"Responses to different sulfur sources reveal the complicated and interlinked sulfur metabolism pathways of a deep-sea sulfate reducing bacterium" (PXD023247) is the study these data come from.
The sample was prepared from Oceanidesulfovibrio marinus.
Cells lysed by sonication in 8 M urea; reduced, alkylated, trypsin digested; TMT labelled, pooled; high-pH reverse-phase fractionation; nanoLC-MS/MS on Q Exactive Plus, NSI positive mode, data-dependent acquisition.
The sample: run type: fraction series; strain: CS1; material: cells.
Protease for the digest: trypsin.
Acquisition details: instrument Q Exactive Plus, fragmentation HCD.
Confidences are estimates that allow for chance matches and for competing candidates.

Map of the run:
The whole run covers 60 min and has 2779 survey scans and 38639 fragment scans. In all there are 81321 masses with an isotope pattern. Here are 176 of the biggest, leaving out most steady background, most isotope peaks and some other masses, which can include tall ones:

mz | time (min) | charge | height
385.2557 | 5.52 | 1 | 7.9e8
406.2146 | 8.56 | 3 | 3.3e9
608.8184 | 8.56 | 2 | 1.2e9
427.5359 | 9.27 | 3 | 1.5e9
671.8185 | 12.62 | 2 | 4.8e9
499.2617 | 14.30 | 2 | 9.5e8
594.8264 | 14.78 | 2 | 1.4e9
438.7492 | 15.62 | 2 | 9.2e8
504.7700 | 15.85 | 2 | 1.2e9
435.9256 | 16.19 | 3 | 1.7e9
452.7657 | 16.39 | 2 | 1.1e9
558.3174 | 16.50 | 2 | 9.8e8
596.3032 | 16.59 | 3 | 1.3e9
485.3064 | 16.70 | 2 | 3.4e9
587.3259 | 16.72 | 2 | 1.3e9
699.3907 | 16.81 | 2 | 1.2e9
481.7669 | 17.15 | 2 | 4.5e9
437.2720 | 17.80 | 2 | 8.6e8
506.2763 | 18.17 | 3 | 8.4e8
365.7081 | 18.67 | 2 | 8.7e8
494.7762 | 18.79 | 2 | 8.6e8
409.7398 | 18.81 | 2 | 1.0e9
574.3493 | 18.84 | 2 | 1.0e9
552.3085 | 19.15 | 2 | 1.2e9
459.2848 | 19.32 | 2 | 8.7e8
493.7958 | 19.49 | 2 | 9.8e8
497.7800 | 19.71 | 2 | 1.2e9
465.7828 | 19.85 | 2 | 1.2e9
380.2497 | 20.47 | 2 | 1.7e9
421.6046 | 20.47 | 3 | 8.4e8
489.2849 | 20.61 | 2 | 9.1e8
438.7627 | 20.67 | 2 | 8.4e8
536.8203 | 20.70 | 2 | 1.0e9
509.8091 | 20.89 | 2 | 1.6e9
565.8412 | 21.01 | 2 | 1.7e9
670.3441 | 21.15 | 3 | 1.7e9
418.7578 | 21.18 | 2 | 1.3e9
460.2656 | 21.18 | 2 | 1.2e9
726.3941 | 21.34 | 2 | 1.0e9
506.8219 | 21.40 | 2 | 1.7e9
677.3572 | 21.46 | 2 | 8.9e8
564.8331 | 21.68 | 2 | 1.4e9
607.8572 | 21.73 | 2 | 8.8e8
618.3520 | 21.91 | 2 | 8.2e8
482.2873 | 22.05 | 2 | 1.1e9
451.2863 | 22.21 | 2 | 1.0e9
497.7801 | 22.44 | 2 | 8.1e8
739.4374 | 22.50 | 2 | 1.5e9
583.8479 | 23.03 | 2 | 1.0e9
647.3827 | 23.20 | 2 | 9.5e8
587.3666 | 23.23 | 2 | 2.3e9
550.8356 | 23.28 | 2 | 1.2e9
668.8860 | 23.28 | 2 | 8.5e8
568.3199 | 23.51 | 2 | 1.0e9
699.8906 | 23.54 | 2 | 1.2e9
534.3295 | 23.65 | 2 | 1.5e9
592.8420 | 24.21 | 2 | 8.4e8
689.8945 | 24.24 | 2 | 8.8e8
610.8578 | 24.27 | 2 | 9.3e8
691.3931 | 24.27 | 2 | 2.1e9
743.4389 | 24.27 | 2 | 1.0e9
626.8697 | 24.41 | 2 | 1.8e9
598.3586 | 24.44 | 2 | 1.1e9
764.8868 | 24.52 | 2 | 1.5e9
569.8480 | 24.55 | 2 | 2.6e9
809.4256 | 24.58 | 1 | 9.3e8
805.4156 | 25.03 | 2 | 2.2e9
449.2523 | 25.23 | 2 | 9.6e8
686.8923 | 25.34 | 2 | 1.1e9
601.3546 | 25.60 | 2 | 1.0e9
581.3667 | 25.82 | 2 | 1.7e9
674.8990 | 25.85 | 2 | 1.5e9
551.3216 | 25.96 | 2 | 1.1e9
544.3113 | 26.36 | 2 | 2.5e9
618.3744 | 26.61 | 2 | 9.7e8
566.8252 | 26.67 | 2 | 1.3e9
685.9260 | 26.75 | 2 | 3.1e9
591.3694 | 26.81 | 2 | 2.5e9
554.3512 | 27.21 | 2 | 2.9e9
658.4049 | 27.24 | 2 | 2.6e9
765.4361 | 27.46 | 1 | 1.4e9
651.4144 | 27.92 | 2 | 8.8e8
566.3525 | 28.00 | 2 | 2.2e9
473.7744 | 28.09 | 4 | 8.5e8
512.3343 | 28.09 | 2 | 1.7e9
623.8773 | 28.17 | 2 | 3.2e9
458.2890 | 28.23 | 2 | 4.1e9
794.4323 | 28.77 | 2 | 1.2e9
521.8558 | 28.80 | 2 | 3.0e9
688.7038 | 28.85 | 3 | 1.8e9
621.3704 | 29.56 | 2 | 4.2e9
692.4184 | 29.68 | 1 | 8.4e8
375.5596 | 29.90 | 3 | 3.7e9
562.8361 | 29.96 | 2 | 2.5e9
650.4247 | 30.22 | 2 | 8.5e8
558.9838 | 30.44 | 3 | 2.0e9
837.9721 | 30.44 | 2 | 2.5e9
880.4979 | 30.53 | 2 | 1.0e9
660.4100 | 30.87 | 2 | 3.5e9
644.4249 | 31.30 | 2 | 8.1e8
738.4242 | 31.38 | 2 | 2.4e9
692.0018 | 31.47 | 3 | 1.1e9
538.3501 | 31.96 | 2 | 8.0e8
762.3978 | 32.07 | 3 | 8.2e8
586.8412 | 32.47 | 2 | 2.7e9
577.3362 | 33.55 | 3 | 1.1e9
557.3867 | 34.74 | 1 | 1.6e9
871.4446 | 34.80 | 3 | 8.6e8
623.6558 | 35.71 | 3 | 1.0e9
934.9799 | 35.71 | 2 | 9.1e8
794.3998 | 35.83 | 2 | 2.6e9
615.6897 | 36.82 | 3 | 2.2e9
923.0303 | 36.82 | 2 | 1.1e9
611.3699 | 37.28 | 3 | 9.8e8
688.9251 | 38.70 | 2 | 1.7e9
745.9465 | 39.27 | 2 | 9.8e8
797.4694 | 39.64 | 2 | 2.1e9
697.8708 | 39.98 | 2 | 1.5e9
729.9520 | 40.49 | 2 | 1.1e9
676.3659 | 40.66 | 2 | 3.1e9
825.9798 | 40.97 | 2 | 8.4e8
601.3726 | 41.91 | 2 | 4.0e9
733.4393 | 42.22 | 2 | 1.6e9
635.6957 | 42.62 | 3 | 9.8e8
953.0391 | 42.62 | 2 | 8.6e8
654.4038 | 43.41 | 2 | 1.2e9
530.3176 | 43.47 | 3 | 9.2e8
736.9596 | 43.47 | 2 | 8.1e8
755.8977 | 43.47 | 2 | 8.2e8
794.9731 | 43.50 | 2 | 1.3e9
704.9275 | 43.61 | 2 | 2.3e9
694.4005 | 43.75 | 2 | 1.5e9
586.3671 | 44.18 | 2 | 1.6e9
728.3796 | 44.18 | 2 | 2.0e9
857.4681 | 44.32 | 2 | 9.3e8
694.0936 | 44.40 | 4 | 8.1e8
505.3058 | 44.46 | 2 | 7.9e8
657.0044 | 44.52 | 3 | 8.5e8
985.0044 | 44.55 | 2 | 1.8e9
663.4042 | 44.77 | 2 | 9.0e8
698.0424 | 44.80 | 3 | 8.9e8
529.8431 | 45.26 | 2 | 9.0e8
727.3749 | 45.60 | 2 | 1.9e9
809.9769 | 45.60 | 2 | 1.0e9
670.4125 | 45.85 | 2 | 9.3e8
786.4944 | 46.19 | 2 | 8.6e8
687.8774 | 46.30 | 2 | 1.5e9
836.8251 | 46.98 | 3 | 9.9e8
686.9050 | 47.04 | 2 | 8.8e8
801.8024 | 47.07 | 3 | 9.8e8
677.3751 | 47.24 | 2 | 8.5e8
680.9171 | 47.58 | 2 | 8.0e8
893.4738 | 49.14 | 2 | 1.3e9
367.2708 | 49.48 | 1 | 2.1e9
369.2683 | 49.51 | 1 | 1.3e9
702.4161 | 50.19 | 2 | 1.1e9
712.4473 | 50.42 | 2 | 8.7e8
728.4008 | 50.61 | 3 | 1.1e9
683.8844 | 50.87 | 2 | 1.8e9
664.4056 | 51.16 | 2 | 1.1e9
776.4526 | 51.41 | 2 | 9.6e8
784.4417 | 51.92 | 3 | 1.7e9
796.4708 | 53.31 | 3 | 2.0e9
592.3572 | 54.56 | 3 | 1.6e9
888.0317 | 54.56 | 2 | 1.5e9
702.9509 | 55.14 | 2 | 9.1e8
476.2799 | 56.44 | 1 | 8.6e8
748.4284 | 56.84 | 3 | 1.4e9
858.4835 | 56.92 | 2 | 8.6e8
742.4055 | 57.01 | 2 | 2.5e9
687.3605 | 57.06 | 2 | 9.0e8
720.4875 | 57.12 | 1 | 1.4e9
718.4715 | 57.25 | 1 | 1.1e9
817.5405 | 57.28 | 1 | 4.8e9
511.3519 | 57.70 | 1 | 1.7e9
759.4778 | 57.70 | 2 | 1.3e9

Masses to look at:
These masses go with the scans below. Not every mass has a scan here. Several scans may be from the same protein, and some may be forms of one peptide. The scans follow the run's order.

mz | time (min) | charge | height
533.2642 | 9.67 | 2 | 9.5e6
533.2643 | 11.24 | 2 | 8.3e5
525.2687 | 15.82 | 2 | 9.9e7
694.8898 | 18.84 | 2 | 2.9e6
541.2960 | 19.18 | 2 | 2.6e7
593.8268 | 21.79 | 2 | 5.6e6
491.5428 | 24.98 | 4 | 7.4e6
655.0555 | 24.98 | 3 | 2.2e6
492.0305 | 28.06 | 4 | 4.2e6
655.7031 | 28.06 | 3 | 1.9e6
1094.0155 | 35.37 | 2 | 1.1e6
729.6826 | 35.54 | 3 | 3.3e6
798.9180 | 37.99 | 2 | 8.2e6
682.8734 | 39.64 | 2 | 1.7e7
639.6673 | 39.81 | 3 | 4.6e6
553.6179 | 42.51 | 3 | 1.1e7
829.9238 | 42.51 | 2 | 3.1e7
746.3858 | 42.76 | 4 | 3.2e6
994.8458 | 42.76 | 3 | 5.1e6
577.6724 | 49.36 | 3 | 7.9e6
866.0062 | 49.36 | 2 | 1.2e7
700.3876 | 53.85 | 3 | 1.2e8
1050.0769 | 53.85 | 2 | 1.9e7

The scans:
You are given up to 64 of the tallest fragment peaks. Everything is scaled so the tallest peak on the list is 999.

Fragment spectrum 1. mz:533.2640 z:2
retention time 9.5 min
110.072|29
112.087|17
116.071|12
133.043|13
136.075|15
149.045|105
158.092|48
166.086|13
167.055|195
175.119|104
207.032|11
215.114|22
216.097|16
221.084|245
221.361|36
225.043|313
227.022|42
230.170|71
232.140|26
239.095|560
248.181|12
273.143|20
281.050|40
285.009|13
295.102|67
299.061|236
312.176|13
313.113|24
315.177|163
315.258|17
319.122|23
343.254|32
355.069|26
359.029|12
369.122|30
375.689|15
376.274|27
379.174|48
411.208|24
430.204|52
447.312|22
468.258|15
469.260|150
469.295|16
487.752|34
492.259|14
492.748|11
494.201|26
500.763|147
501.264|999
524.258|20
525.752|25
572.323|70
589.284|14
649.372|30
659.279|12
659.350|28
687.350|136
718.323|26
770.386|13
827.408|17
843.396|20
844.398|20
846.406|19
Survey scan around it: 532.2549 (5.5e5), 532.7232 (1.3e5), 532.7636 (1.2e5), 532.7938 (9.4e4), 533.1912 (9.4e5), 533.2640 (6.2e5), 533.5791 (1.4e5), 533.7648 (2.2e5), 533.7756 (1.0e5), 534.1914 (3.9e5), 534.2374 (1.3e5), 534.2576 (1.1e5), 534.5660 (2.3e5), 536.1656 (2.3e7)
Putative peptide: [TMT6plex]-INDDM[Oxidation]GR
Chance of being right: 0.99
Protein: Nucleotide sugar dehydrogenase (DQK91_13895, A0A6P1ZHS2)
Peaks accounted for:
y1	175.119
y2	232.140
y3	379.174
y4	494.201
b1	343.254
b3	572.323
b4	687.350
y1-NH3	158.092
y2-NH3	215.114
y3-CH4SO	315.177
y4-CH4SO	430.204
y4-NH3 2+	239.095
b5-CH4SO	770.386
b6-CH4SO	827.408
a1	315.258
a4	659.350
precursor-CH4SO 2+	501.264
precursor-H2O 2+	524.258
imm. R-NH3	112.087
cleaved tag	230.170

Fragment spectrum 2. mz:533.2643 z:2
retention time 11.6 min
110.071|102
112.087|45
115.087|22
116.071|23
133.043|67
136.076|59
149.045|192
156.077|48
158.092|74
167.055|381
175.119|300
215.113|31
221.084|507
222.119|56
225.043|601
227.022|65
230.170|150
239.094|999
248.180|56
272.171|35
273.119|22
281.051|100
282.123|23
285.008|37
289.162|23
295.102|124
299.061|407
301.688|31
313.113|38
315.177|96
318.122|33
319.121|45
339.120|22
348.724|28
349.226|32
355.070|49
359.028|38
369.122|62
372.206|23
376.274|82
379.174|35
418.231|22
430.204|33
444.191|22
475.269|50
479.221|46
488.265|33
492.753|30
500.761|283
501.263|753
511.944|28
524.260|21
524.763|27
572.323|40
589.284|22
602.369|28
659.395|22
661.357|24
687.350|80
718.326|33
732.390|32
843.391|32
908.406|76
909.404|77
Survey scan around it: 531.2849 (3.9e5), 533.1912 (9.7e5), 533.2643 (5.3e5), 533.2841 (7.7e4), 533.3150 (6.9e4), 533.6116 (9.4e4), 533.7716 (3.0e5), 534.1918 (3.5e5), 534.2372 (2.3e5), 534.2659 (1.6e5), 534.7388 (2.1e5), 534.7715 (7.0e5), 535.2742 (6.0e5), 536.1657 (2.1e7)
Same precursor as scan 1, but 2 min later. Recurring here: that scan's b3, b4, y1 and y3.
Putative peptide: [TMT6plex]-INDDM[Oxidation]GR
Chance of being right: 0.90
Protein: Nucleotide sugar dehydrogenase (DQK91_13895, A0A6P1ZHS2)
Peaks accounted for:
y1	175.119
y3	379.174
b3	572.323
b4	687.350
y1-NH3	158.092
y2-NH3	215.113
y3-CH4SO	315.177
y4-CH4SO	430.204
y4-NH3 2+	239.094
precursor-CH4SO 2+	501.263
precursor-H2O 2+	524.260
imm. R-NH3	112.087
cleaved tag	230.170
precursor-H2O 2+ M+1	524.763

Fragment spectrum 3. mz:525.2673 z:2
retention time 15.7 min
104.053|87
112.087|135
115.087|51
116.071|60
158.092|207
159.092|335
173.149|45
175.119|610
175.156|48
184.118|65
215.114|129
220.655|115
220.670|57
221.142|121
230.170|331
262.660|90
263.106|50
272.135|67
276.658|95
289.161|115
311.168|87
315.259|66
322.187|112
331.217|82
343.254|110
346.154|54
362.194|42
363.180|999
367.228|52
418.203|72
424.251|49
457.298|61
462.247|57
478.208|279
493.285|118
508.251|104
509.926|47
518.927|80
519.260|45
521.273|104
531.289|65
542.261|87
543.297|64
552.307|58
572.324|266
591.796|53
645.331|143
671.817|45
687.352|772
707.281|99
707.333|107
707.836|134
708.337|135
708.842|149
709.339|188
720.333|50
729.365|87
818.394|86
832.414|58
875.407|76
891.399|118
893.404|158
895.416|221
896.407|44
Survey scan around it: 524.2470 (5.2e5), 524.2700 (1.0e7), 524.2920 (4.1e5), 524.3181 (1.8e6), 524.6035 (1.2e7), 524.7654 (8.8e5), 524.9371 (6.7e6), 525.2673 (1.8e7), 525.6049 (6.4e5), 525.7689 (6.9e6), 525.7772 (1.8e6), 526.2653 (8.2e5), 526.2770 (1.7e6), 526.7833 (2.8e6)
Against scan 1, the neutral mass is about 15.99 Da lighter. Recurring here: scan 1's b1, b3, b4 and y1. Moved by the same mass: scan 1's y3 to 363.180, y4 to 478.208.
Putative peptide: [TMT6plex]-INDDMGR
Chance of being right: 0.99
Protein: Nucleotide sugar dehydrogenase (DQK91_13895, A0A6P1ZHS2)
Peaks accounted for:
y1	175.119
y3	363.180
y4	478.208
y6	707.281
b1	343.254
b2	457.298
b3	572.324
b4	687.352
b5	818.394
b6	875.407
y1-NH3	158.092
y2-NH3	215.114
y3-NH3	346.154
a1	315.259
imm. M	104.053
imm. R-NH3	112.087
cleaved tag	230.170
Likely also present: [TMT6plex]-HGQSTWNLENR, charge 3, m/z 524.27; its peaks: y2 289.161, y3 418.203, b2 424.251, y4 531.289, b3 552.307, y5 645.331

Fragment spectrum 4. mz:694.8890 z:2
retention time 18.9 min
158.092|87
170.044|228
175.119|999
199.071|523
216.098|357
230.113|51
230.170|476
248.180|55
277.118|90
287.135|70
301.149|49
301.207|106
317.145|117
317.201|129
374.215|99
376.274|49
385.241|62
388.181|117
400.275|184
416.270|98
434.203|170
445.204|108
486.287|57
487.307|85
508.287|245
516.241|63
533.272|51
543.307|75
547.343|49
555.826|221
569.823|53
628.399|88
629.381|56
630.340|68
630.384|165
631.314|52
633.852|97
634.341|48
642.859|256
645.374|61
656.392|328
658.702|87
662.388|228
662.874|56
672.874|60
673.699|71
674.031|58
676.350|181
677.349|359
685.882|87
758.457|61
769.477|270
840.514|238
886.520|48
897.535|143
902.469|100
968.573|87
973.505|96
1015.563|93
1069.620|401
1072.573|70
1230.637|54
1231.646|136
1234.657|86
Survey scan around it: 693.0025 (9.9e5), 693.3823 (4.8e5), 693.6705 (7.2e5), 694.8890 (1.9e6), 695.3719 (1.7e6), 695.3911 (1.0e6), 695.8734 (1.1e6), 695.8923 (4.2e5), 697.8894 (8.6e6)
Putative peptide: [TMT6plex]-SVAGTIGAEQAR
Chance of being right: 0.99
Protein: histidine kinase (E8L03_20150, A0ABX6NLI4)
Peaks accounted for:
y1	175.119
y3	374.215
y6	631.314
y9	902.469
y10	973.505
y11	1072.573
b1	317.201
b2	416.270
b3	487.307
b5	645.374
b6	758.457
b8	886.520
b9	1015.563
y1-NH3	158.092
precursor-H2O 2+	685.882
int AGT	230.113
cleaved tag	230.170

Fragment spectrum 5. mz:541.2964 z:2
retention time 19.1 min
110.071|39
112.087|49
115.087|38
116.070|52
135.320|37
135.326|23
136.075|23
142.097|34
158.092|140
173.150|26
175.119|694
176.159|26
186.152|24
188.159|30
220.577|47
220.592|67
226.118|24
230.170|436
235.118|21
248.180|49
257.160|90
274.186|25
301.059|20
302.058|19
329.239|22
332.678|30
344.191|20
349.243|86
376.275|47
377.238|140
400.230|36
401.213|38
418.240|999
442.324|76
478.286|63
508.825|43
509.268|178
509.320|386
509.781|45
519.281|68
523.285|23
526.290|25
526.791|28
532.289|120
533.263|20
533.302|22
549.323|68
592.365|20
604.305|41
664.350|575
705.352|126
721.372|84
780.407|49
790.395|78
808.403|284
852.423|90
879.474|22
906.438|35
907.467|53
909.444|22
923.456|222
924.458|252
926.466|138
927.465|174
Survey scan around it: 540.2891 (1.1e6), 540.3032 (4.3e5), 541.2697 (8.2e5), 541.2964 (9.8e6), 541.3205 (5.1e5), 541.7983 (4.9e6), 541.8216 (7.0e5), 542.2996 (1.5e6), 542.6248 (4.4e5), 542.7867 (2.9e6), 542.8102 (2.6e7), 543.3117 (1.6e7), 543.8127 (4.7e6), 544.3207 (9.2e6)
Putative peptide: [TMT6plex]-FTADGSVR
Chance of being right: 0.99
Protein: histidine kinase (E8L03_20150, A0ABX6NLI4)
Peaks accounted for:
y1	175.119
y2	274.186
y4	418.240
y5	533.263
y6	604.305
y7	705.352
b1	377.238
b2	478.286
b3	549.323
b4	664.350
b5	721.372
b6	808.403
b7	907.467
y1-NH3	158.092
y2-NH3	257.160
y3-NH3	344.191
y4-H2O	400.230
y4-NH3	401.213
b6-H2O	790.395
a1	349.243
a6	780.407
a7	879.474
precursor-H2O 2+	532.289
imm. R-NH3	112.087
cleaved tag	230.170

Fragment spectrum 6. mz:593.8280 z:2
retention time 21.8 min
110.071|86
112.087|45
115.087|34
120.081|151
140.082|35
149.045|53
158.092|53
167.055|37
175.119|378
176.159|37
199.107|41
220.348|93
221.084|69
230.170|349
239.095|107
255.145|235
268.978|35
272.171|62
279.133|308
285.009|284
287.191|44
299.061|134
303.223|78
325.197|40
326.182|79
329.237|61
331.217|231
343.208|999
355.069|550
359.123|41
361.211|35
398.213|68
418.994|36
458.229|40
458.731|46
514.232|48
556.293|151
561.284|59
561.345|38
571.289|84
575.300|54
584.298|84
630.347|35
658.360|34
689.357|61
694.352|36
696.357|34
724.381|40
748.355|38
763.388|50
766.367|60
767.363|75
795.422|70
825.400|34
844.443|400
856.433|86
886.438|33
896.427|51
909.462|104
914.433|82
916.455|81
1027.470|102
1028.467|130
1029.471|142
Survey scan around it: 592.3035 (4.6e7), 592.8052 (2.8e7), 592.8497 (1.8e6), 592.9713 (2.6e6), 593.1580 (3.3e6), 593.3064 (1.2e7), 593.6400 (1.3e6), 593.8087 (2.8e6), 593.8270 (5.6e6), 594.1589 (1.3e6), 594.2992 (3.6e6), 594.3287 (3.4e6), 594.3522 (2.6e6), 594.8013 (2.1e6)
Putative peptide: [TMT6plex]-TPMAVDPAR
Chance of being right: 0.70
Protein: Nicotinate-nucleotide--dimethylbenzimidazole phosphoribosyltransferase (cobT, A0A6P1ZD86), if the peptide is right
Peaks accounted for:
y1	175.119
y3	343.208
y8	856.433
b1	331.217
b4	630.347
b6	844.443
y1-NH3	158.092
y3-H2O	325.197
y3-NH3	326.182
a1	303.223
int PMAVD	514.232
imm. R-NH3	112.087
cleaved tag	230.170

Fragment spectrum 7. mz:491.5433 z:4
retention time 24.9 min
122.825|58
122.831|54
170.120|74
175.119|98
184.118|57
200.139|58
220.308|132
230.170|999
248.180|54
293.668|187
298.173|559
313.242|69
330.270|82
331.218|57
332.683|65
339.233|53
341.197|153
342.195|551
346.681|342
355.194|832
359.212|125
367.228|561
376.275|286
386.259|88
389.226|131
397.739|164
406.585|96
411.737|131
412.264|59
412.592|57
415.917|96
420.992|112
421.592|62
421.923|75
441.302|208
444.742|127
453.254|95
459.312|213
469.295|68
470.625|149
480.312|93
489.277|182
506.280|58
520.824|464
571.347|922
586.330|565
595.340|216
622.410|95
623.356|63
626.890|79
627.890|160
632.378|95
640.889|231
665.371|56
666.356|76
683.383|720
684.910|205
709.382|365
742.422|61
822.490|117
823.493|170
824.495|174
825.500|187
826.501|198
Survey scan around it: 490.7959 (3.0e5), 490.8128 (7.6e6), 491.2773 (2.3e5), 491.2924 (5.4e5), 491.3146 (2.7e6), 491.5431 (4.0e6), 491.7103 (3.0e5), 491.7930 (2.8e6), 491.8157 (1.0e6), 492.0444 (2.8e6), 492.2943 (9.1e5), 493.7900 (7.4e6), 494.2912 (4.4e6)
Putative peptide: [TMT6plex]-HLDNLTK[TMT6plex]PPGSLGR
Chance of being right: 0.99
Protein: Nicotinate-nucleotide--dimethylbenzimidazole phosphoribosyltransferase (cobT, A0A6P1ZD86)
Peaks accounted for:
y1	175.119
y5	489.277
y6	586.330
y6 2+	293.668
y7	683.383
y7 2+	342.195
y8 2+	520.824
y9 2+	571.347
y10 2+	627.890
y11 2+	684.910
y12 2+	742.422
b1	367.228
b1 2+	184.118
b2	480.312
b3	595.340
b3 2+	298.173
b4	709.382
b4 2+	355.194
b5 2+	411.737
b7 2+	640.889
y7-H2O	665.371
y7-NH3	666.356
b4-NH3 2+	346.681
b6-H2O 2+	453.254
b7-NH3 2+	632.378
a1	339.233
int TK[TMT6plex]-H2O	441.302
int TK[TMT6plex]	459.312
cleaved tag	230.170

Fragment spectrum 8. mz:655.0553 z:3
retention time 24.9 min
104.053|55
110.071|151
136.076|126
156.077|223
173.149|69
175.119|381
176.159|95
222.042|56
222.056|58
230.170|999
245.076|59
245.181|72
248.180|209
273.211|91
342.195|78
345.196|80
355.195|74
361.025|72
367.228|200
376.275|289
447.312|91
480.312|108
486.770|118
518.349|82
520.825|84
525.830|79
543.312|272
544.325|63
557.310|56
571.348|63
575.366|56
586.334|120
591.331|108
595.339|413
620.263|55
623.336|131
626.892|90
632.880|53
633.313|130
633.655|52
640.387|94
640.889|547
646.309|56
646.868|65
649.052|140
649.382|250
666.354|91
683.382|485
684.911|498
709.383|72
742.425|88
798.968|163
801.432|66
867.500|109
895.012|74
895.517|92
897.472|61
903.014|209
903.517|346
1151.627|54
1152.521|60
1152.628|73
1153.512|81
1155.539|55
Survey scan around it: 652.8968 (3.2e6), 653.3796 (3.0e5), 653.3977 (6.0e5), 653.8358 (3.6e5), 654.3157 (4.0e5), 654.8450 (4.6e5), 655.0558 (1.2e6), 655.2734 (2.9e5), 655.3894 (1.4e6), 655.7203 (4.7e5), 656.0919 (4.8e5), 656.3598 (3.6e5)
The same neutral mass as scan 7, in a different charge state and at about the same time. Shared peaks include scan 7's y1, y6, y7, y7 2+, y8 2+, y9 2+, y11 2+ and y12 2+.
Putative peptide: [TMT6plex]-HLDNLTK[TMT6plex]PPGSLGR
Chance of being right: 0.99
Protein: Nicotinate-nucleotide--dimethylbenzimidazole phosphoribosyltransferase (cobT, A0A6P1ZD86)
Peaks accounted for:
y1	175.119
y6	586.334
y7	683.382
y7 2+	342.195
y8 2+	520.825
y9 2+	571.348
y11 2+	684.911
y12 2+	742.425
y13 2+	798.968
b1	367.228
b2	480.312
b3	595.339
b4	709.383
b4 2+	355.195
b7 2+	640.889
y7-NH3	666.354
precursor-H2O 3+	649.052
precursor-NH3 3+	649.382
imm. H	110.071
cleaved tag	230.170

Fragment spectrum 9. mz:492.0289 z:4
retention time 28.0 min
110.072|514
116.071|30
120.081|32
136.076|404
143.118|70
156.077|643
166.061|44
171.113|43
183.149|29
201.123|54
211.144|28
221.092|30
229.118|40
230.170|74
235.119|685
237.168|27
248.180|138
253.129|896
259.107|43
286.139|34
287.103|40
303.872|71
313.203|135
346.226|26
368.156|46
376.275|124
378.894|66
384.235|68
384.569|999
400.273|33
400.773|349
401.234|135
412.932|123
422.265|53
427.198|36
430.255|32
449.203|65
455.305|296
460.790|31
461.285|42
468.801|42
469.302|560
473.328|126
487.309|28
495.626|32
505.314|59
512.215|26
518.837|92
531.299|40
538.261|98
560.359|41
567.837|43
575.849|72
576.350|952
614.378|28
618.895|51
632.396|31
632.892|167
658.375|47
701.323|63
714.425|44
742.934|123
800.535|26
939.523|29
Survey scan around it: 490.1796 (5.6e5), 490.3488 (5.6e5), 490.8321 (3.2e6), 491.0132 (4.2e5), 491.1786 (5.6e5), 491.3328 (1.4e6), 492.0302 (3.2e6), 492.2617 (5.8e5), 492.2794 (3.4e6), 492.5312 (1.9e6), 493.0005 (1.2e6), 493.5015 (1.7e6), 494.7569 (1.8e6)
Putative peptide: [TMT6plex]-K[TMT6plex]VNHVDIYGIDPH
Chance of being right: 0.99
Protein: Large ribosomal subunit protein bL25 (rplY, A0A6P1ZMI1)
Peaks accounted for:
y1	156.077
y2	253.129
y3	368.156
y5	538.261
y6	701.323
b3	800.535
b3 2+	400.773
b4 2+	469.302
b4 3+	313.203
b5 2+	518.837
b5 3+	346.226
b6 2+	576.350
b6 3+	384.569
b7 2+	632.892
b7 3+	422.265
b8 2+	714.425
b9 2+	742.934
b9 3+	495.626
y2-H2O	235.119
b4-NH3 2+	460.790
b6-NH3 2+	567.837
int GI-CO	143.118
int GI	171.113
int DI-CO	201.123
int YG	221.092
int DI	229.118
int GID	286.139
int DIYG	449.203
imm. H	110.072
imm. Y	136.076
cleaved tag	230.170

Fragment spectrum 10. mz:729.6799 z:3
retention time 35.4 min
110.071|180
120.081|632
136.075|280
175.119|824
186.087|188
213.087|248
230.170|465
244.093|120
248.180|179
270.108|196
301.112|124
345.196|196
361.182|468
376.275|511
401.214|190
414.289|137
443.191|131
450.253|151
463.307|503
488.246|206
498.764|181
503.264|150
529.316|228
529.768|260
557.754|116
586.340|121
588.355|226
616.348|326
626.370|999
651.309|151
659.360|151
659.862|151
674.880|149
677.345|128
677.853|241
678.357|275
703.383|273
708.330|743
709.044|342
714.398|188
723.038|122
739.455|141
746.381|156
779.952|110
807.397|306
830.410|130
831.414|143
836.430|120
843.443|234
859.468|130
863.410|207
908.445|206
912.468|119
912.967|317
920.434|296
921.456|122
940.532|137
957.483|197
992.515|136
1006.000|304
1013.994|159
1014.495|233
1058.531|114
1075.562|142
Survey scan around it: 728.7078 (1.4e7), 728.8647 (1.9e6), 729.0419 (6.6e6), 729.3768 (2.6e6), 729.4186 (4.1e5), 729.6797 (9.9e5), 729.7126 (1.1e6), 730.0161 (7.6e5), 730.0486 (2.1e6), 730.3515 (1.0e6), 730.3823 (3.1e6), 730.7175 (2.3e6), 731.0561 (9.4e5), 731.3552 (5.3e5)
Putative peptide: [TMT6plex]-ESGLSC[Carbamidomethyl]GPDFTVGYSPER
Chance of being right: 0.99
Protein: Nucleotide sugar dehydrogenase (DQK91_13895, A0A6P1ZHS2)
Peaks accounted for:
y1	175.119
y3	401.214
y4	488.246
y5	651.309
y6	708.330
y7	807.397
y8	908.445
b3	503.264
b4	616.348
b5	703.383
b6	863.410
b7	920.434
a4	588.355
int GPD	270.108
imm. F	120.081
imm. Y	136.075
cleaved tag	230.170

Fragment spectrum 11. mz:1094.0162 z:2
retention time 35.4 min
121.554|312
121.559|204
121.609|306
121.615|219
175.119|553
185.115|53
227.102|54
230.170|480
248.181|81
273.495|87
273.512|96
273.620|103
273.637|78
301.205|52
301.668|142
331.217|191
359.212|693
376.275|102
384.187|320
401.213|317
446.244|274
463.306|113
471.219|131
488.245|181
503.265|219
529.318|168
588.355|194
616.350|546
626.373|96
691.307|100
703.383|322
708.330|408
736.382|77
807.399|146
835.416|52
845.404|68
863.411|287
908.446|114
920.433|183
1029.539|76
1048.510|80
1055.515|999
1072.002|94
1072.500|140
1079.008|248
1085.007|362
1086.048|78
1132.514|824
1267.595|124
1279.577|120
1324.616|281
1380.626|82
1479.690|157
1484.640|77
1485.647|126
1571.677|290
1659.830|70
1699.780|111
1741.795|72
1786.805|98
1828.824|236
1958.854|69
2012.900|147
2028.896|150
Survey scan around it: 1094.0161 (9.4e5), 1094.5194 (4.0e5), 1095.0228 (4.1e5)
The same neutral mass as scan 10, in a different charge state and at about the same time. The peaks in common include that scan's b6, b7, y1, y3, y4, y6, y7 and y8.
Putative peptide: [TMT6plex]-ESGLSC[Carbamidomethyl]GPDFTVGYSPER
Chance of being right: 0.99
Protein: Nucleotide sugar dehydrogenase (DQK91_13895, A0A6P1ZHS2)
Peaks accounted for:
y1	175.119
y3	401.213
y4	488.245
y6	708.330
y7	807.399
y8	908.446
y9	1055.515
y11	1267.595
y12	1324.616
y13	1484.640
y14	1571.677
y16	1741.795
y17	1828.824
b1	359.212
b2	446.244
b3	503.265
b4	616.350
b5	703.383
b6	863.411
b7	920.433
b9	1132.514
b10	1279.577
b11	1380.626
b12	1479.690
b14	1699.780
b15	1786.805
b17	2012.900
y3-NH3	384.187
y4-NH3	471.219
y6-NH3	691.307
b6-H2O	845.404
a1	331.217
a4	588.355
a6	835.416
precursor-H2O 2+	1085.007
int PE	227.102
cleaved tag	230.170
y13 M+1	1485.647

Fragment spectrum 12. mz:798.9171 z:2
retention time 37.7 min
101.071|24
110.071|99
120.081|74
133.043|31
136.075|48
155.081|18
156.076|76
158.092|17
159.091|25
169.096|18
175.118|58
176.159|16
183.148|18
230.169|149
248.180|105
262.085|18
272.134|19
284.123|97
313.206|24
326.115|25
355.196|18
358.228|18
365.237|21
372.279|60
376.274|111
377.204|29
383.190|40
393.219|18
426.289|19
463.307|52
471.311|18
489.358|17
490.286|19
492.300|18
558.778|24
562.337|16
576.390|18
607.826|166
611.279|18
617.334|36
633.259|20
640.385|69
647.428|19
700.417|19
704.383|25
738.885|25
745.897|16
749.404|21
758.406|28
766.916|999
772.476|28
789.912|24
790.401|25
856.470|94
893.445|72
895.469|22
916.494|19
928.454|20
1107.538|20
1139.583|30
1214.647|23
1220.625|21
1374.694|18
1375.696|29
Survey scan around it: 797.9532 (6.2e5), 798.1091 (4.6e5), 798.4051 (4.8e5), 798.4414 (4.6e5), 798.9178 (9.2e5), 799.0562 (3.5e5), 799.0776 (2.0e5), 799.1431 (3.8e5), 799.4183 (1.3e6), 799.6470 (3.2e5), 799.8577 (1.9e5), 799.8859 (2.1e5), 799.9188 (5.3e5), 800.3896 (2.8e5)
Putative peptide: [TMT6plex]-M[Oxidation]IVDFESLQNR
Chance of being right: 0.90
Protein: Nucleotide sugar dehydrogenase (DQK91_13895, A0A6P1ZHS2)
Peaks accounted for:
y1	175.118
y5	617.334
y7	893.445
y9	1107.538
y10	1220.625
b1	377.204
b2	490.286
b4	704.383
y1-NH3	158.092
y2-NH3	272.134
b2-CH4SO	426.289
b4-CH4SO	640.385
b6-CH4SO	916.494
precursor-CH4SO 2+	766.916
precursor-H2O 2+	789.912
precursor-NH3 2+	790.401
imm. Q	101.071
imm. F	120.081
cleaved tag	230.169

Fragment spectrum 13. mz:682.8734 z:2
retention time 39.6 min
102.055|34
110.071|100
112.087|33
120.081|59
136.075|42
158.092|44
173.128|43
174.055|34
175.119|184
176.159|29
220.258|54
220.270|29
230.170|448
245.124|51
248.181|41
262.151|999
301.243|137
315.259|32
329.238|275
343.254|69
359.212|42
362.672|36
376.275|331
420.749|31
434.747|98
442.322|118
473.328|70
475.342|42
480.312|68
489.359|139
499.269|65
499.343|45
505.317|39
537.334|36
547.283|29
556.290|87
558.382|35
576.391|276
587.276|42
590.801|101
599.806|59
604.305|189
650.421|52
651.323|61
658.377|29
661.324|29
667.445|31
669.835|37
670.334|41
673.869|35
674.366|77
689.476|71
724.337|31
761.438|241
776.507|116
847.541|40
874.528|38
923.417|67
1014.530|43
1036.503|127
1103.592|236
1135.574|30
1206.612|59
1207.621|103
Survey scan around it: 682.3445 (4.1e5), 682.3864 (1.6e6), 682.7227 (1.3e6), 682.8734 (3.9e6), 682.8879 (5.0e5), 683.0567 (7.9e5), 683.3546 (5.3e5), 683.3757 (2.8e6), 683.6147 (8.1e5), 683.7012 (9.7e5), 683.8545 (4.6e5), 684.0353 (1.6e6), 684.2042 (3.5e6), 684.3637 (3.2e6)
Putative peptide: [TMT6plex]-VIGFDINDSR
Chance of being right: 0.99
Protein: Nucleotide sugar dehydrogenase (DQK91_13895, A0A6P1ZHS2)
Peaks accounted for:
y1	175.119
y2	262.151
y5	604.305
y8	923.417
y9	1036.503
b1	329.238
b2	442.322
b3	499.343
b5	761.438
b6	874.528
b8	1103.592
y1-NH3	158.092
y2-NH3	245.124
y5-NH3	587.276
a1	301.243
precursor-H2O 2+	673.869
imm. R-NH3	112.087
imm. F	120.081
cleaved tag	230.170

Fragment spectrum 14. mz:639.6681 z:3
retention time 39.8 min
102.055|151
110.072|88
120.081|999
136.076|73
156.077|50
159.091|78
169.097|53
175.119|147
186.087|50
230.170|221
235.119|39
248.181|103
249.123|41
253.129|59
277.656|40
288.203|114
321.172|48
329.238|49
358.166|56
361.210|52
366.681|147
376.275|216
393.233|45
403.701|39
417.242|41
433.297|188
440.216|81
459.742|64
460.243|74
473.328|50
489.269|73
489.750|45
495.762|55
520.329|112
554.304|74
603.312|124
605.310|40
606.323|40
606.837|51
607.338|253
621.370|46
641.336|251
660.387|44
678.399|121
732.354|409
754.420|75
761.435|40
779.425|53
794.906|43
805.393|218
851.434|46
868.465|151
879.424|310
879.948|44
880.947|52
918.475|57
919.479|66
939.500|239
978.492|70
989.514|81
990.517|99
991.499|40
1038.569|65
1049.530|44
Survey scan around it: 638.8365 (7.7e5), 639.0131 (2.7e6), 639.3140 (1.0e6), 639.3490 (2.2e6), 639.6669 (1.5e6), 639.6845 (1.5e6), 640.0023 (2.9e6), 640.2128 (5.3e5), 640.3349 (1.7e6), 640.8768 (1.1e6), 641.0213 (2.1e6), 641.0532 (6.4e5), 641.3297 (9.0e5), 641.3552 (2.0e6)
Putative peptide: [TMT6plex]-MQNEFVANISHELR
Chance of being right: 0.99
Protein: histidine kinase (E8L03_20150, A0ABX6NLI4)
Peaks accounted for:
y1	175.119
y2	288.203
y3	417.242
y4	554.304
y4 2+	277.656
y5	641.336
y5 2+	321.172
y6	754.420
y7	868.465
y8	939.500
y9	1038.569
b1	361.210
b2	489.269
b3	603.312
b4	732.354
b5	879.424
b6	978.492
b7	1049.530
y7-NH3	851.434
int AN	186.087
imm. E	102.055
imm. H	110.072
imm. F	120.081
cleaved tag	230.170
Likely also present: [TMT6plex]-YPDAELAFTGTSGK[TMT6plex], charge 3, m/z 639.01; its peaks: y1 376.275, y2 433.297, y3 520.329, b3 605.310, y5 678.399, b5 805.393, b6 918.475, b7 989.514

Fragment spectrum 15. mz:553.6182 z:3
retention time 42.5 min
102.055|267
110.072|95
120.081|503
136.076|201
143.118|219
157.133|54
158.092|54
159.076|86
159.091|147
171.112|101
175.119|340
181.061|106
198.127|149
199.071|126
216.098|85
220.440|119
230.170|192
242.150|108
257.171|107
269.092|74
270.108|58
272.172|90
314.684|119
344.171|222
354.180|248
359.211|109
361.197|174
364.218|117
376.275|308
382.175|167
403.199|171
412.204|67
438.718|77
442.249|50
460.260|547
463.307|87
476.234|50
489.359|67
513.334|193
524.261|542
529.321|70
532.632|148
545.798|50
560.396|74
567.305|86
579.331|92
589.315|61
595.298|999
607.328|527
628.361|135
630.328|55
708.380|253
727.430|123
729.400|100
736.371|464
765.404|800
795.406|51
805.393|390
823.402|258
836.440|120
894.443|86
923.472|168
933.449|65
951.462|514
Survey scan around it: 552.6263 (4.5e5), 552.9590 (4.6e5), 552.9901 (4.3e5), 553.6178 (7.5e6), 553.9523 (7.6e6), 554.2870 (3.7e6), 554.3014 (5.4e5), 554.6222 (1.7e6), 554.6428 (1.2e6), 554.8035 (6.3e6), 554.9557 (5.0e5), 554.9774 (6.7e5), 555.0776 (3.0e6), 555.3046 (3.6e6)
Putative peptide: [TMT6plex]-ETFESAGLAYWR
Chance of being right: 0.99
Protein: Nucleotide sugar dehydrogenase (DQK91_13895, A0A6P1ZHS2)
Peaks accounted for:
y1	175.119
y2	361.197
y3	524.261
y4	595.298
y5	708.380
y6	765.404
y7	836.440
y8	923.472
b1	359.211
b2	460.260
b3	607.328
b4	736.371
b5	823.402
b6	894.443
b7	951.462
y1-NH3	158.092
y2-NH3	344.171
b2-H2O	442.249
b3-H2O	589.315
b5-H2O	805.393
b7-H2O	933.449
a3	579.331
a5	795.406
int GL-CO	143.118
int SA	159.076
int GL	171.112
int SAG	216.098
int AGL	242.150
imm. E	102.055
imm. F	120.081
imm. Y	136.076
imm. W	159.091
cleaved tag	230.170

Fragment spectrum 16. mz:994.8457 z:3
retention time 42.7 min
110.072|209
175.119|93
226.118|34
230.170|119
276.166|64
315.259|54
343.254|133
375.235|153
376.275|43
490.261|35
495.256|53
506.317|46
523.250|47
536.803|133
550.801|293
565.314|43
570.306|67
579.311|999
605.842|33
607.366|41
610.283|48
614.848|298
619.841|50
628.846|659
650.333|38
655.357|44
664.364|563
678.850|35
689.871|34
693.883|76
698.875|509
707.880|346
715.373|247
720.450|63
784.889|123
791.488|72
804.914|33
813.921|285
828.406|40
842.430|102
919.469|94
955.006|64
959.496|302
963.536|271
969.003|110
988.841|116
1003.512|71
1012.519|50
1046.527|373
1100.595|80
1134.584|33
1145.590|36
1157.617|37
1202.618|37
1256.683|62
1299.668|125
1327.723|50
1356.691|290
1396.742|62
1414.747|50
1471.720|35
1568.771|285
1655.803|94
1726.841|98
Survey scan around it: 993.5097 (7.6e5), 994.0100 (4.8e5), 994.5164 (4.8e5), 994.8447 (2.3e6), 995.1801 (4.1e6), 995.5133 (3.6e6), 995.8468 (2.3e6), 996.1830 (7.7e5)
Putative peptide: [TMT6plex]-IYTIAGDHGVASPDGPGVSPFPQDVTR
Chance of being right: 0.99
Protein: Nicotinate-nucleotide--dimethylbenzimidazole phosphoribosyltransferase (cobT, A0A6P1ZD86)
Peaks accounted for:
y1	175.119
y2	276.166
y3	375.235
y4	490.261
y6	715.373
y8	959.496
y9	1046.527
y10	1145.590
y11	1202.618
y12	1299.668
y12 2+	650.333
y13	1356.691
y13 2+	678.850
y14	1471.720
y15	1568.771
y15 2+	784.889
y16	1655.803
y16 2+	828.406
y17	1726.841
b1	343.254
b2	506.317
b3	607.366
b4	720.450
b5	791.488
b7	963.536
b8	1100.595
b8 2+	550.801
b9	1157.617
b9 2+	579.311
b10	1256.683
b10 2+	628.846
b11	1327.723
b11 2+	664.364
b12	1414.747
b12 2+	707.880
b14 2+	813.921
b15 2+	842.430
b17 2+	919.469
b18 2+	969.003
b19 2+	1012.519
b21 2+	1134.584
b9-H2O 2+	570.306
b10-H2O 2+	619.841
b11-H2O 2+	655.357
b12-H2O	1396.742
b12-H2O 2+	698.875
b14-H2O 2+	804.914
b19-H2O 2+	1003.512
a1	315.259
precursor-H2O 3+	988.841
int PQ	226.118
int PDGPGV	523.250
imm. H	110.072
cleaved tag	230.170

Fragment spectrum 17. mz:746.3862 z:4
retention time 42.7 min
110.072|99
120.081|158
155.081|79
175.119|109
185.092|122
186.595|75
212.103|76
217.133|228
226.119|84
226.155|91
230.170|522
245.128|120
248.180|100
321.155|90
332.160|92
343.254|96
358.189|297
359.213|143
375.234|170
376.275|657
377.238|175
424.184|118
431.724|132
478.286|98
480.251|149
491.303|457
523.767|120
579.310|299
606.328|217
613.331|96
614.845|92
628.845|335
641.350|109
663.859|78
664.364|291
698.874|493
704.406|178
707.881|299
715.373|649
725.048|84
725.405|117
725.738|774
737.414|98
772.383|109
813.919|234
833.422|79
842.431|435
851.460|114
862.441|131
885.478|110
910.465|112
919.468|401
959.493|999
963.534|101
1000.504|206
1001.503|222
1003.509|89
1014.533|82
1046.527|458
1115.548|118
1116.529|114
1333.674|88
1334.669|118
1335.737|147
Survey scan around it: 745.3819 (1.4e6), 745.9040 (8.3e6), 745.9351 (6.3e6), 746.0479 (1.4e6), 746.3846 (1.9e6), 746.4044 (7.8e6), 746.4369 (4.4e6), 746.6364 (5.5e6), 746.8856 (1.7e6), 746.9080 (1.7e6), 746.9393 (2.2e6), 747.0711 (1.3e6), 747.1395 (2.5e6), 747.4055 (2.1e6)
Same neutral mass as scan 16, at another charge and at about the same time. Shared peaks include scan 16's b14 2+, b15 2+, b17 2+, y1, y3, y6, y8 and y9.
Putative peptide: [TMT6plex]-IYTIAGDHGVASPDGPGVSPFPQDVTR
Chance of being right: 0.99
Protein: Nicotinate-nucleotide--dimethylbenzimidazole phosphoribosyltransferase (cobT, A0A6P1ZD86)
Peaks accounted for:
y1	175.119
y3	375.234
y6	715.373
y6 2+	358.189
y7	862.441
y7 2+	431.724
y8	959.493
y8 2+	480.251
y9	1046.527
y9 2+	523.767
b1	343.254
b7	963.534
b9 2+	579.310
b10 2+	628.845
b11 2+	664.364
b12 2+	707.881
b14 2+	813.919
b15 2+	842.431
b17 2+	919.468
b12-H2O 2+	698.874
b15-H2O 2+	833.422
b17-H2O 2+	910.465
b19-H2O 2+	1003.509
int GP	155.081
int SP	185.092
int GPG	212.103
int PF-CO	217.133
int PQ	226.119
int PF	245.128
int SPF	332.160
int PDGPG	424.184
imm. H	110.072
imm. F	120.081
cleaved tag	230.170

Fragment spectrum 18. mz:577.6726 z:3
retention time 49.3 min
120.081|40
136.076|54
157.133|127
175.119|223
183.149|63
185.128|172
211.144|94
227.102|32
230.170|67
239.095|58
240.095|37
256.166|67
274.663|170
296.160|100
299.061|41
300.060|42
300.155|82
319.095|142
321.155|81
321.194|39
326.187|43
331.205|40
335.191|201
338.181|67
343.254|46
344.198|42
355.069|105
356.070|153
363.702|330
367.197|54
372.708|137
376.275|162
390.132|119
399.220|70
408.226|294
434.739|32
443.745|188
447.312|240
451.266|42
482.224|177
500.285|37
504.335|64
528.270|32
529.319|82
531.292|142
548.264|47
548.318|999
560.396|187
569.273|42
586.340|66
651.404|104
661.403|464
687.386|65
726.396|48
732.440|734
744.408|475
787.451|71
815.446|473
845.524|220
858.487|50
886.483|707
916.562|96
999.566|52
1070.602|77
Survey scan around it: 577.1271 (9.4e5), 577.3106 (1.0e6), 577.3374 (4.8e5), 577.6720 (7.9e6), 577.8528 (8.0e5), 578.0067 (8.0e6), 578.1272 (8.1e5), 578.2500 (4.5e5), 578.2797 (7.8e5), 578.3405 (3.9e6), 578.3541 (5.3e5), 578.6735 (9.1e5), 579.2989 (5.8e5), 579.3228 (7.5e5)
Putative peptide: [TMT6plex]-LGEGTGAALALPLYR
Chance of being right: 0.99
Protein: Nicotinate-nucleotide--dimethylbenzimidazole phosphoribosyltransferase (cobT, A0A6P1ZD86)
Peaks accounted for:
y1	175.119
y2	338.181
y3	451.266
y4	548.318
y4 2+	274.663
y5	661.403
y5 2+	331.205
y6	732.440
y7	845.524
y8	916.562
b1	343.254
b3	529.319
b4	586.340
b5	687.386
b6	744.408
b7	815.446
b8	886.483
b9	999.566
b10	1070.602
y2-NH3	321.155
y4-NH3	531.292
b6-H2O	726.396
a7	787.451
a8	858.487
int AL-CO	157.133
int LP-CO	183.149
int AL	185.128
int LP	211.144
int AAL	256.166
imm. Y	136.076
cleaved tag	230.170

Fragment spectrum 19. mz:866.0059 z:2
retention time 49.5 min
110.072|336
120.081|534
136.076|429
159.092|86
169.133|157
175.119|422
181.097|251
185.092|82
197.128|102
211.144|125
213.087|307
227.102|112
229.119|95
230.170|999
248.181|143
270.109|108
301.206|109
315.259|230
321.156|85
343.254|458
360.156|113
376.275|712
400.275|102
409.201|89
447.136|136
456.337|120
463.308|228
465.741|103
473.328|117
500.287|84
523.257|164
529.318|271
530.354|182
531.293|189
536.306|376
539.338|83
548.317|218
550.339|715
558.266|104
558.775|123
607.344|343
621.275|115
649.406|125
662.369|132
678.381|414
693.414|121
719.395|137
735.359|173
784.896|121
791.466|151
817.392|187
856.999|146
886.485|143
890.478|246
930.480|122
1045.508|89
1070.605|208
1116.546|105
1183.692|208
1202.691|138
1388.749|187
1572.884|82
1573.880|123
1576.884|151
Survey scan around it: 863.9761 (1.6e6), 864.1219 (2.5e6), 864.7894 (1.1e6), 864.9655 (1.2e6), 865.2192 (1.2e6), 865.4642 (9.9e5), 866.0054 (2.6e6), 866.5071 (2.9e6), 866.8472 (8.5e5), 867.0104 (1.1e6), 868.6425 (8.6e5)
The same neutral mass as scan 18, at another charge and at about the same time. Recurring here: scan 18's b1, b3, b8, b10, y1 and y4.
Putative peptide: [TMT6plex]-LGEGTGAALALPLYR
Chance of being right: 0.99
Protein: Nicotinate-nucleotide--dimethylbenzimidazole phosphoribosyltransferase (cobT, A0A6P1ZD86)
Peaks accounted for:
y1	175.119
y4	548.317
y12	1202.691
y14	1388.749
b1	343.254
b2	400.275
b3	529.318
b8	886.485
b10	1070.605
b11	1183.692
y2-NH3	321.156
y4-NH3	531.293
a1	315.259
precursor-H2O 2+	856.999
imm. Y	136.076
cleaved tag	230.170
Likely also present: [TMT6plex]-EM[Oxidation]DPVIDAMSDEDLLAAC[Carbamidomethyl]K[TMT6plex], charge 3, m/z 866.43; its peaks: y1 376.275, y2 536.306, y3 607.344, b3 621.275, y4 678.381, y5 791.466, b5 817.392, b6 930.480, b7 1045.508, b8 1116.546

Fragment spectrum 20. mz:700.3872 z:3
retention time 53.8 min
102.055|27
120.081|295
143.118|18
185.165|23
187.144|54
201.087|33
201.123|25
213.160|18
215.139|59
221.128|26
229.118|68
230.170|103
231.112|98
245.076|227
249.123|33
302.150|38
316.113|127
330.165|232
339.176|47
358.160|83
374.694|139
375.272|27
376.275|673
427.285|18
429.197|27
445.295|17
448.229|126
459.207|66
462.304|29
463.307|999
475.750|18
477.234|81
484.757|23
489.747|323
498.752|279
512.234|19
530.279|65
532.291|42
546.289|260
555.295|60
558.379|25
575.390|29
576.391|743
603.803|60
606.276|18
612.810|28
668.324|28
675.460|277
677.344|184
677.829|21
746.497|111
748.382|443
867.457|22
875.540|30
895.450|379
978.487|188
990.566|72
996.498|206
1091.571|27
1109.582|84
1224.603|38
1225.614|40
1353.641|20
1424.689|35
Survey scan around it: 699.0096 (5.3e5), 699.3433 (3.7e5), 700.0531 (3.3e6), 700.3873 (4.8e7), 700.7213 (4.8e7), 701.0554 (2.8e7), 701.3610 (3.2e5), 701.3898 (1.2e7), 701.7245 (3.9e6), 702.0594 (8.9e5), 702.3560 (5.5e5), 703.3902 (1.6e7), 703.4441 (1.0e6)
Putative peptide: [TMT6plex]-GENFAFTIDEAVLSK[TMT6plex]
Chance of being right: 0.99
Protein: Large ribosomal subunit protein bL25 (rplY, A0A6P1ZMI1)
Peaks accounted for:
y1	376.275
y2	463.307
y3	576.391
y4	675.460
y5	746.497
y6	875.540
y7	990.566
b3	530.279
b4	677.344
b5	748.382
b6	895.450
b7	996.498
b8	1109.582
b9	1224.603
b10	1353.641
b11	1424.689
y2-H2O	445.295
y3-H2O	558.379
b7-H2O	978.487
b8-H2O	1091.571
a6	867.457
int VL-CO	185.165
int TI-CO	187.144
int EA	201.087
int LS	201.123
int VL	213.160
int TI	215.139
int FT-CO	221.128
int ID	229.118
int FT-H2O	231.112
int DE	245.076
int FT	249.123
int DEA	316.113
int TID	330.165
int IDE	358.160
int IDEA	429.197
int TIDE	459.207
int FTID	477.234
imm. E	102.055
imm. F	120.081
cleaved tag	230.170
b9 M+1	1225.614

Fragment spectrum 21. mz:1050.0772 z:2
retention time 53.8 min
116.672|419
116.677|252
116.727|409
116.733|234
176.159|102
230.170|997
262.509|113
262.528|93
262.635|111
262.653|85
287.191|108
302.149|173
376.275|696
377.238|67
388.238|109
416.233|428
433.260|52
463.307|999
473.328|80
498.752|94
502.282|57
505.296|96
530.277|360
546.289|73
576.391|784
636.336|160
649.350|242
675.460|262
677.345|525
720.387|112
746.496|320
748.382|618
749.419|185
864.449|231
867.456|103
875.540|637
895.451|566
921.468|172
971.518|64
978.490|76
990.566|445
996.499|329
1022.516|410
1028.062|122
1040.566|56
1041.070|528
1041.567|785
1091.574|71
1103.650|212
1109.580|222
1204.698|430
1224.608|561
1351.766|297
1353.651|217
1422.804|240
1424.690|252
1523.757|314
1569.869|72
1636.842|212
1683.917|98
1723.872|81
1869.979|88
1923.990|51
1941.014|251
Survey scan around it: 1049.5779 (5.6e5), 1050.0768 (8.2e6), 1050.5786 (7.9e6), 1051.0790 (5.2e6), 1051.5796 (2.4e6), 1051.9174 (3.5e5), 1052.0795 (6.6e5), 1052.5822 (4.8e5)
Same neutral mass as scan 20, at another charge and at about the same time. Shared peaks include scan 20's b11, y1, y2, y3, y4, y5, y6 and y7.
Putative peptide: [TMT6plex]-GENFAFTIDEAVLSK[TMT6plex]
Chance of being right: 0.99
Protein: Large ribosomal subunit protein bL25 (rplY, A0A6P1ZMI1)
Peaks accounted for:
y1	376.275
y2	463.307
y3	576.391
y4	675.460
y5	746.496
y6	875.540
y7	990.566
y8	1103.650
y9	1204.698
y10	1351.766
y11	1422.804
y12	1569.869
y13	1683.917
b1	287.191
b2	416.233
b3	530.277
b4	677.345
b5	748.382
b6	895.451
b7	996.499
b8	1109.580
b9	1224.608
b10	1353.651
b11	1424.690
b12	1523.757
b13	1636.842
b14	1723.872
b7-H2O	978.490
b8-H2O	1091.574
a2	388.238
a3	502.282
a4	649.350
a5	720.387
a6	867.456
precursor-H2O 2+	1041.070
precursor-NH3 2+	1041.567
cleaved tag	230.170

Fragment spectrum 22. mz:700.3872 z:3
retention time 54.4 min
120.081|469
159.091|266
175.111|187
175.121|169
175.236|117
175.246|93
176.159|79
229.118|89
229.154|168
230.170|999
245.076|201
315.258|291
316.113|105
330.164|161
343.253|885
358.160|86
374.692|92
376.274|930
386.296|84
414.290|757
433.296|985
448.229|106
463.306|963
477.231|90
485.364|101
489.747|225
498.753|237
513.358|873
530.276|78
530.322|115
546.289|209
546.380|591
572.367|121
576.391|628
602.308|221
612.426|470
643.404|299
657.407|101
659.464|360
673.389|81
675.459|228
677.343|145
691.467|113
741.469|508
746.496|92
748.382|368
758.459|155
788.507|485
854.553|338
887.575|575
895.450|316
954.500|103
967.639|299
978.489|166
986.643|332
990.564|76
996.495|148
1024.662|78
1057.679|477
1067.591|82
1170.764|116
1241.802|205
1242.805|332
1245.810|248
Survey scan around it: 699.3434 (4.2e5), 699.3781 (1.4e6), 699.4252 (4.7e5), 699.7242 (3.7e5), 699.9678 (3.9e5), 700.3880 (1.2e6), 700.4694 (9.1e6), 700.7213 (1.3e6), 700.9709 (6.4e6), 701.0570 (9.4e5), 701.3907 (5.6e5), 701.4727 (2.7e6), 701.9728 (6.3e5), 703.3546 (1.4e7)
The same precursor as scan 20. Shared peaks include scan 20's b6, b7, y1, y2, y3, y4, y5 and y7.
Putative peptide: [TMT6plex]-GENFAFTIDEAVLSK[TMT6plex]
Chance of being right: 0.99
Protein: Large ribosomal subunit protein bL25 (rplY, A0A6P1ZMI1)
Peaks accounted for:
y1	376.274
y2	463.306
y3	576.391
y4	675.459
y5	746.496
y7	990.564
b3	530.276
b4	677.343
b5	748.382
b6	895.450
b7	996.495
b7-H2O	978.489
int DEA	316.113
int TID	330.164
int IDE	358.160
int FTID	477.231
imm. F	120.081
cleaved tag	230.170
Likely also present: [TMT6plex]-LAVVEILGK[TMT6plex], charge 2, m/z 700.47; its peaks: b2 414.290, y2 433.296, b3 513.358, y3 546.380, b4 612.426, y4 659.464, b5 741.469, y5 788.507, b6 854.553, y6 887.575, b7 967.639, y7 986.643, b8 1024.662, y8 1057.679

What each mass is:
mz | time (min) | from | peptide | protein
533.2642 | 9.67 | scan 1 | [TMT6plex]-INDDM[Oxidation]GR | Nucleotide sugar dehydrogenase (A0A6P1ZHS2)
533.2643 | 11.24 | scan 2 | [TMT6plex]-INDDM[Oxidation]GR | Nucleotide sugar dehydrogenase (A0A6P1ZHS2)
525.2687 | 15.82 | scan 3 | [TMT6plex]-INDDMGR | Nucleotide sugar dehydrogenase (A0A6P1ZHS2)
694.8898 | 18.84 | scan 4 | [TMT6plex]-SVAGTIGAEQAR | histidine kinase (A0ABX6NLI4)
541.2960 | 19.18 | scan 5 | [TMT6plex]-FTADGSVR | histidine kinase (A0ABX6NLI4)
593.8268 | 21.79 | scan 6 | [TMT6plex]-TPMAVDPAR (uncertain) | cobT, if the peptide is right
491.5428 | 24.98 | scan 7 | [TMT6plex]-HLDNLTK[TMT6plex]PPGSLGR | cobT
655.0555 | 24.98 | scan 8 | [TMT6plex]-HLDNLTK[TMT6plex]PPGSLGR | cobT
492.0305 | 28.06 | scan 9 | [TMT6plex]-K[TMT6plex]VNHVDIYGIDPH | rplY
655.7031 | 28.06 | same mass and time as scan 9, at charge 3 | [TMT6plex]-K[TMT6plex]VNHVDIYGIDPH | rplY
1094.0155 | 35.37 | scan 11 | [TMT6plex]-ESGLSC[Carbamidomethyl]GPDFTVGYSPER | Nucleotide sugar dehydrogenase (A0A6P1ZHS2)
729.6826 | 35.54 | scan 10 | [TMT6plex]-ESGLSC[Carbamidomethyl]GPDFTVGYSPER | Nucleotide sugar dehydrogenase (A0A6P1ZHS2)
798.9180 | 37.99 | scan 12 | [TMT6plex]-M[Oxidation]IVDFESLQNR | Nucleotide sugar dehydrogenase (A0A6P1ZHS2)
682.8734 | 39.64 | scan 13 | [TMT6plex]-VIGFDINDSR | Nucleotide sugar dehydrogenase (A0A6P1ZHS2)
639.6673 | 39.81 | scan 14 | [TMT6plex]-MQNEFVANISHELR | histidine kinase (A0ABX6NLI4)
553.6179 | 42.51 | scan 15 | [TMT6plex]-ETFESAGLAYWR | Nucleotide sugar dehydrogenase (A0A6P1ZHS2)
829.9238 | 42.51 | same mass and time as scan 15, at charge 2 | [TMT6plex]-ETFESAGLAYWR | Nucleotide sugar dehydrogenase (A0A6P1ZHS2)
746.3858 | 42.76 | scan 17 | [TMT6plex]-IYTIAGDHGVASPDGPGVSPFPQDVTR | cobT
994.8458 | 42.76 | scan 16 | [TMT6plex]-IYTIAGDHGVASPDGPGVSPFPQDVTR | cobT
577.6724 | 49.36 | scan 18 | [TMT6plex]-LGEGTGAALALPLYR | cobT
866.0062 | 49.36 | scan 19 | [TMT6plex]-LGEGTGAALALPLYR | cobT
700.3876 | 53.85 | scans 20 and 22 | [TMT6plex]-GENFAFTIDEAVLSK[TMT6plex] | rplY
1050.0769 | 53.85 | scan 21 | [TMT6plex]-GENFAFTIDEAVLSK[TMT6plex] | rplY

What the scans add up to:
- Scans 1, 2, 3, 10, 11, 12, 13 and 15: 5 peptides of Nucleotide sugar dehydrogenase (DQK91_13895, A0A6P1ZHS2). These scans cover residues 1-11, 37-46, 143-160, 294-300 and 426-437 of its 438 residues.
- Scans 4, 5 and 14: 3 peptides of histidine kinase (E8L03_20150, A0ABX6NLI4). These scans cover residues 314-327, 445-452 and 780-791 of its 833 residues.
- Scans 7, 8, 16, 17, 18 and 19: 3 peptides of Nicotinate-nucleotide--dimethylbenzimidazole phosphoribosyltransferase (cobT, A0A6P1ZD86). These scans cover residues 29-42, 67-93 and 327-341 of its 361 residues. Scan 6 may belong here too.
- Scans 9, 20, 21 and 22: 2 peptides of Large ribosomal subunit protein bL25 (rplY, A0A6P1ZMI1). These scans cover residues 39-53 and 92-104 of its 218 residues.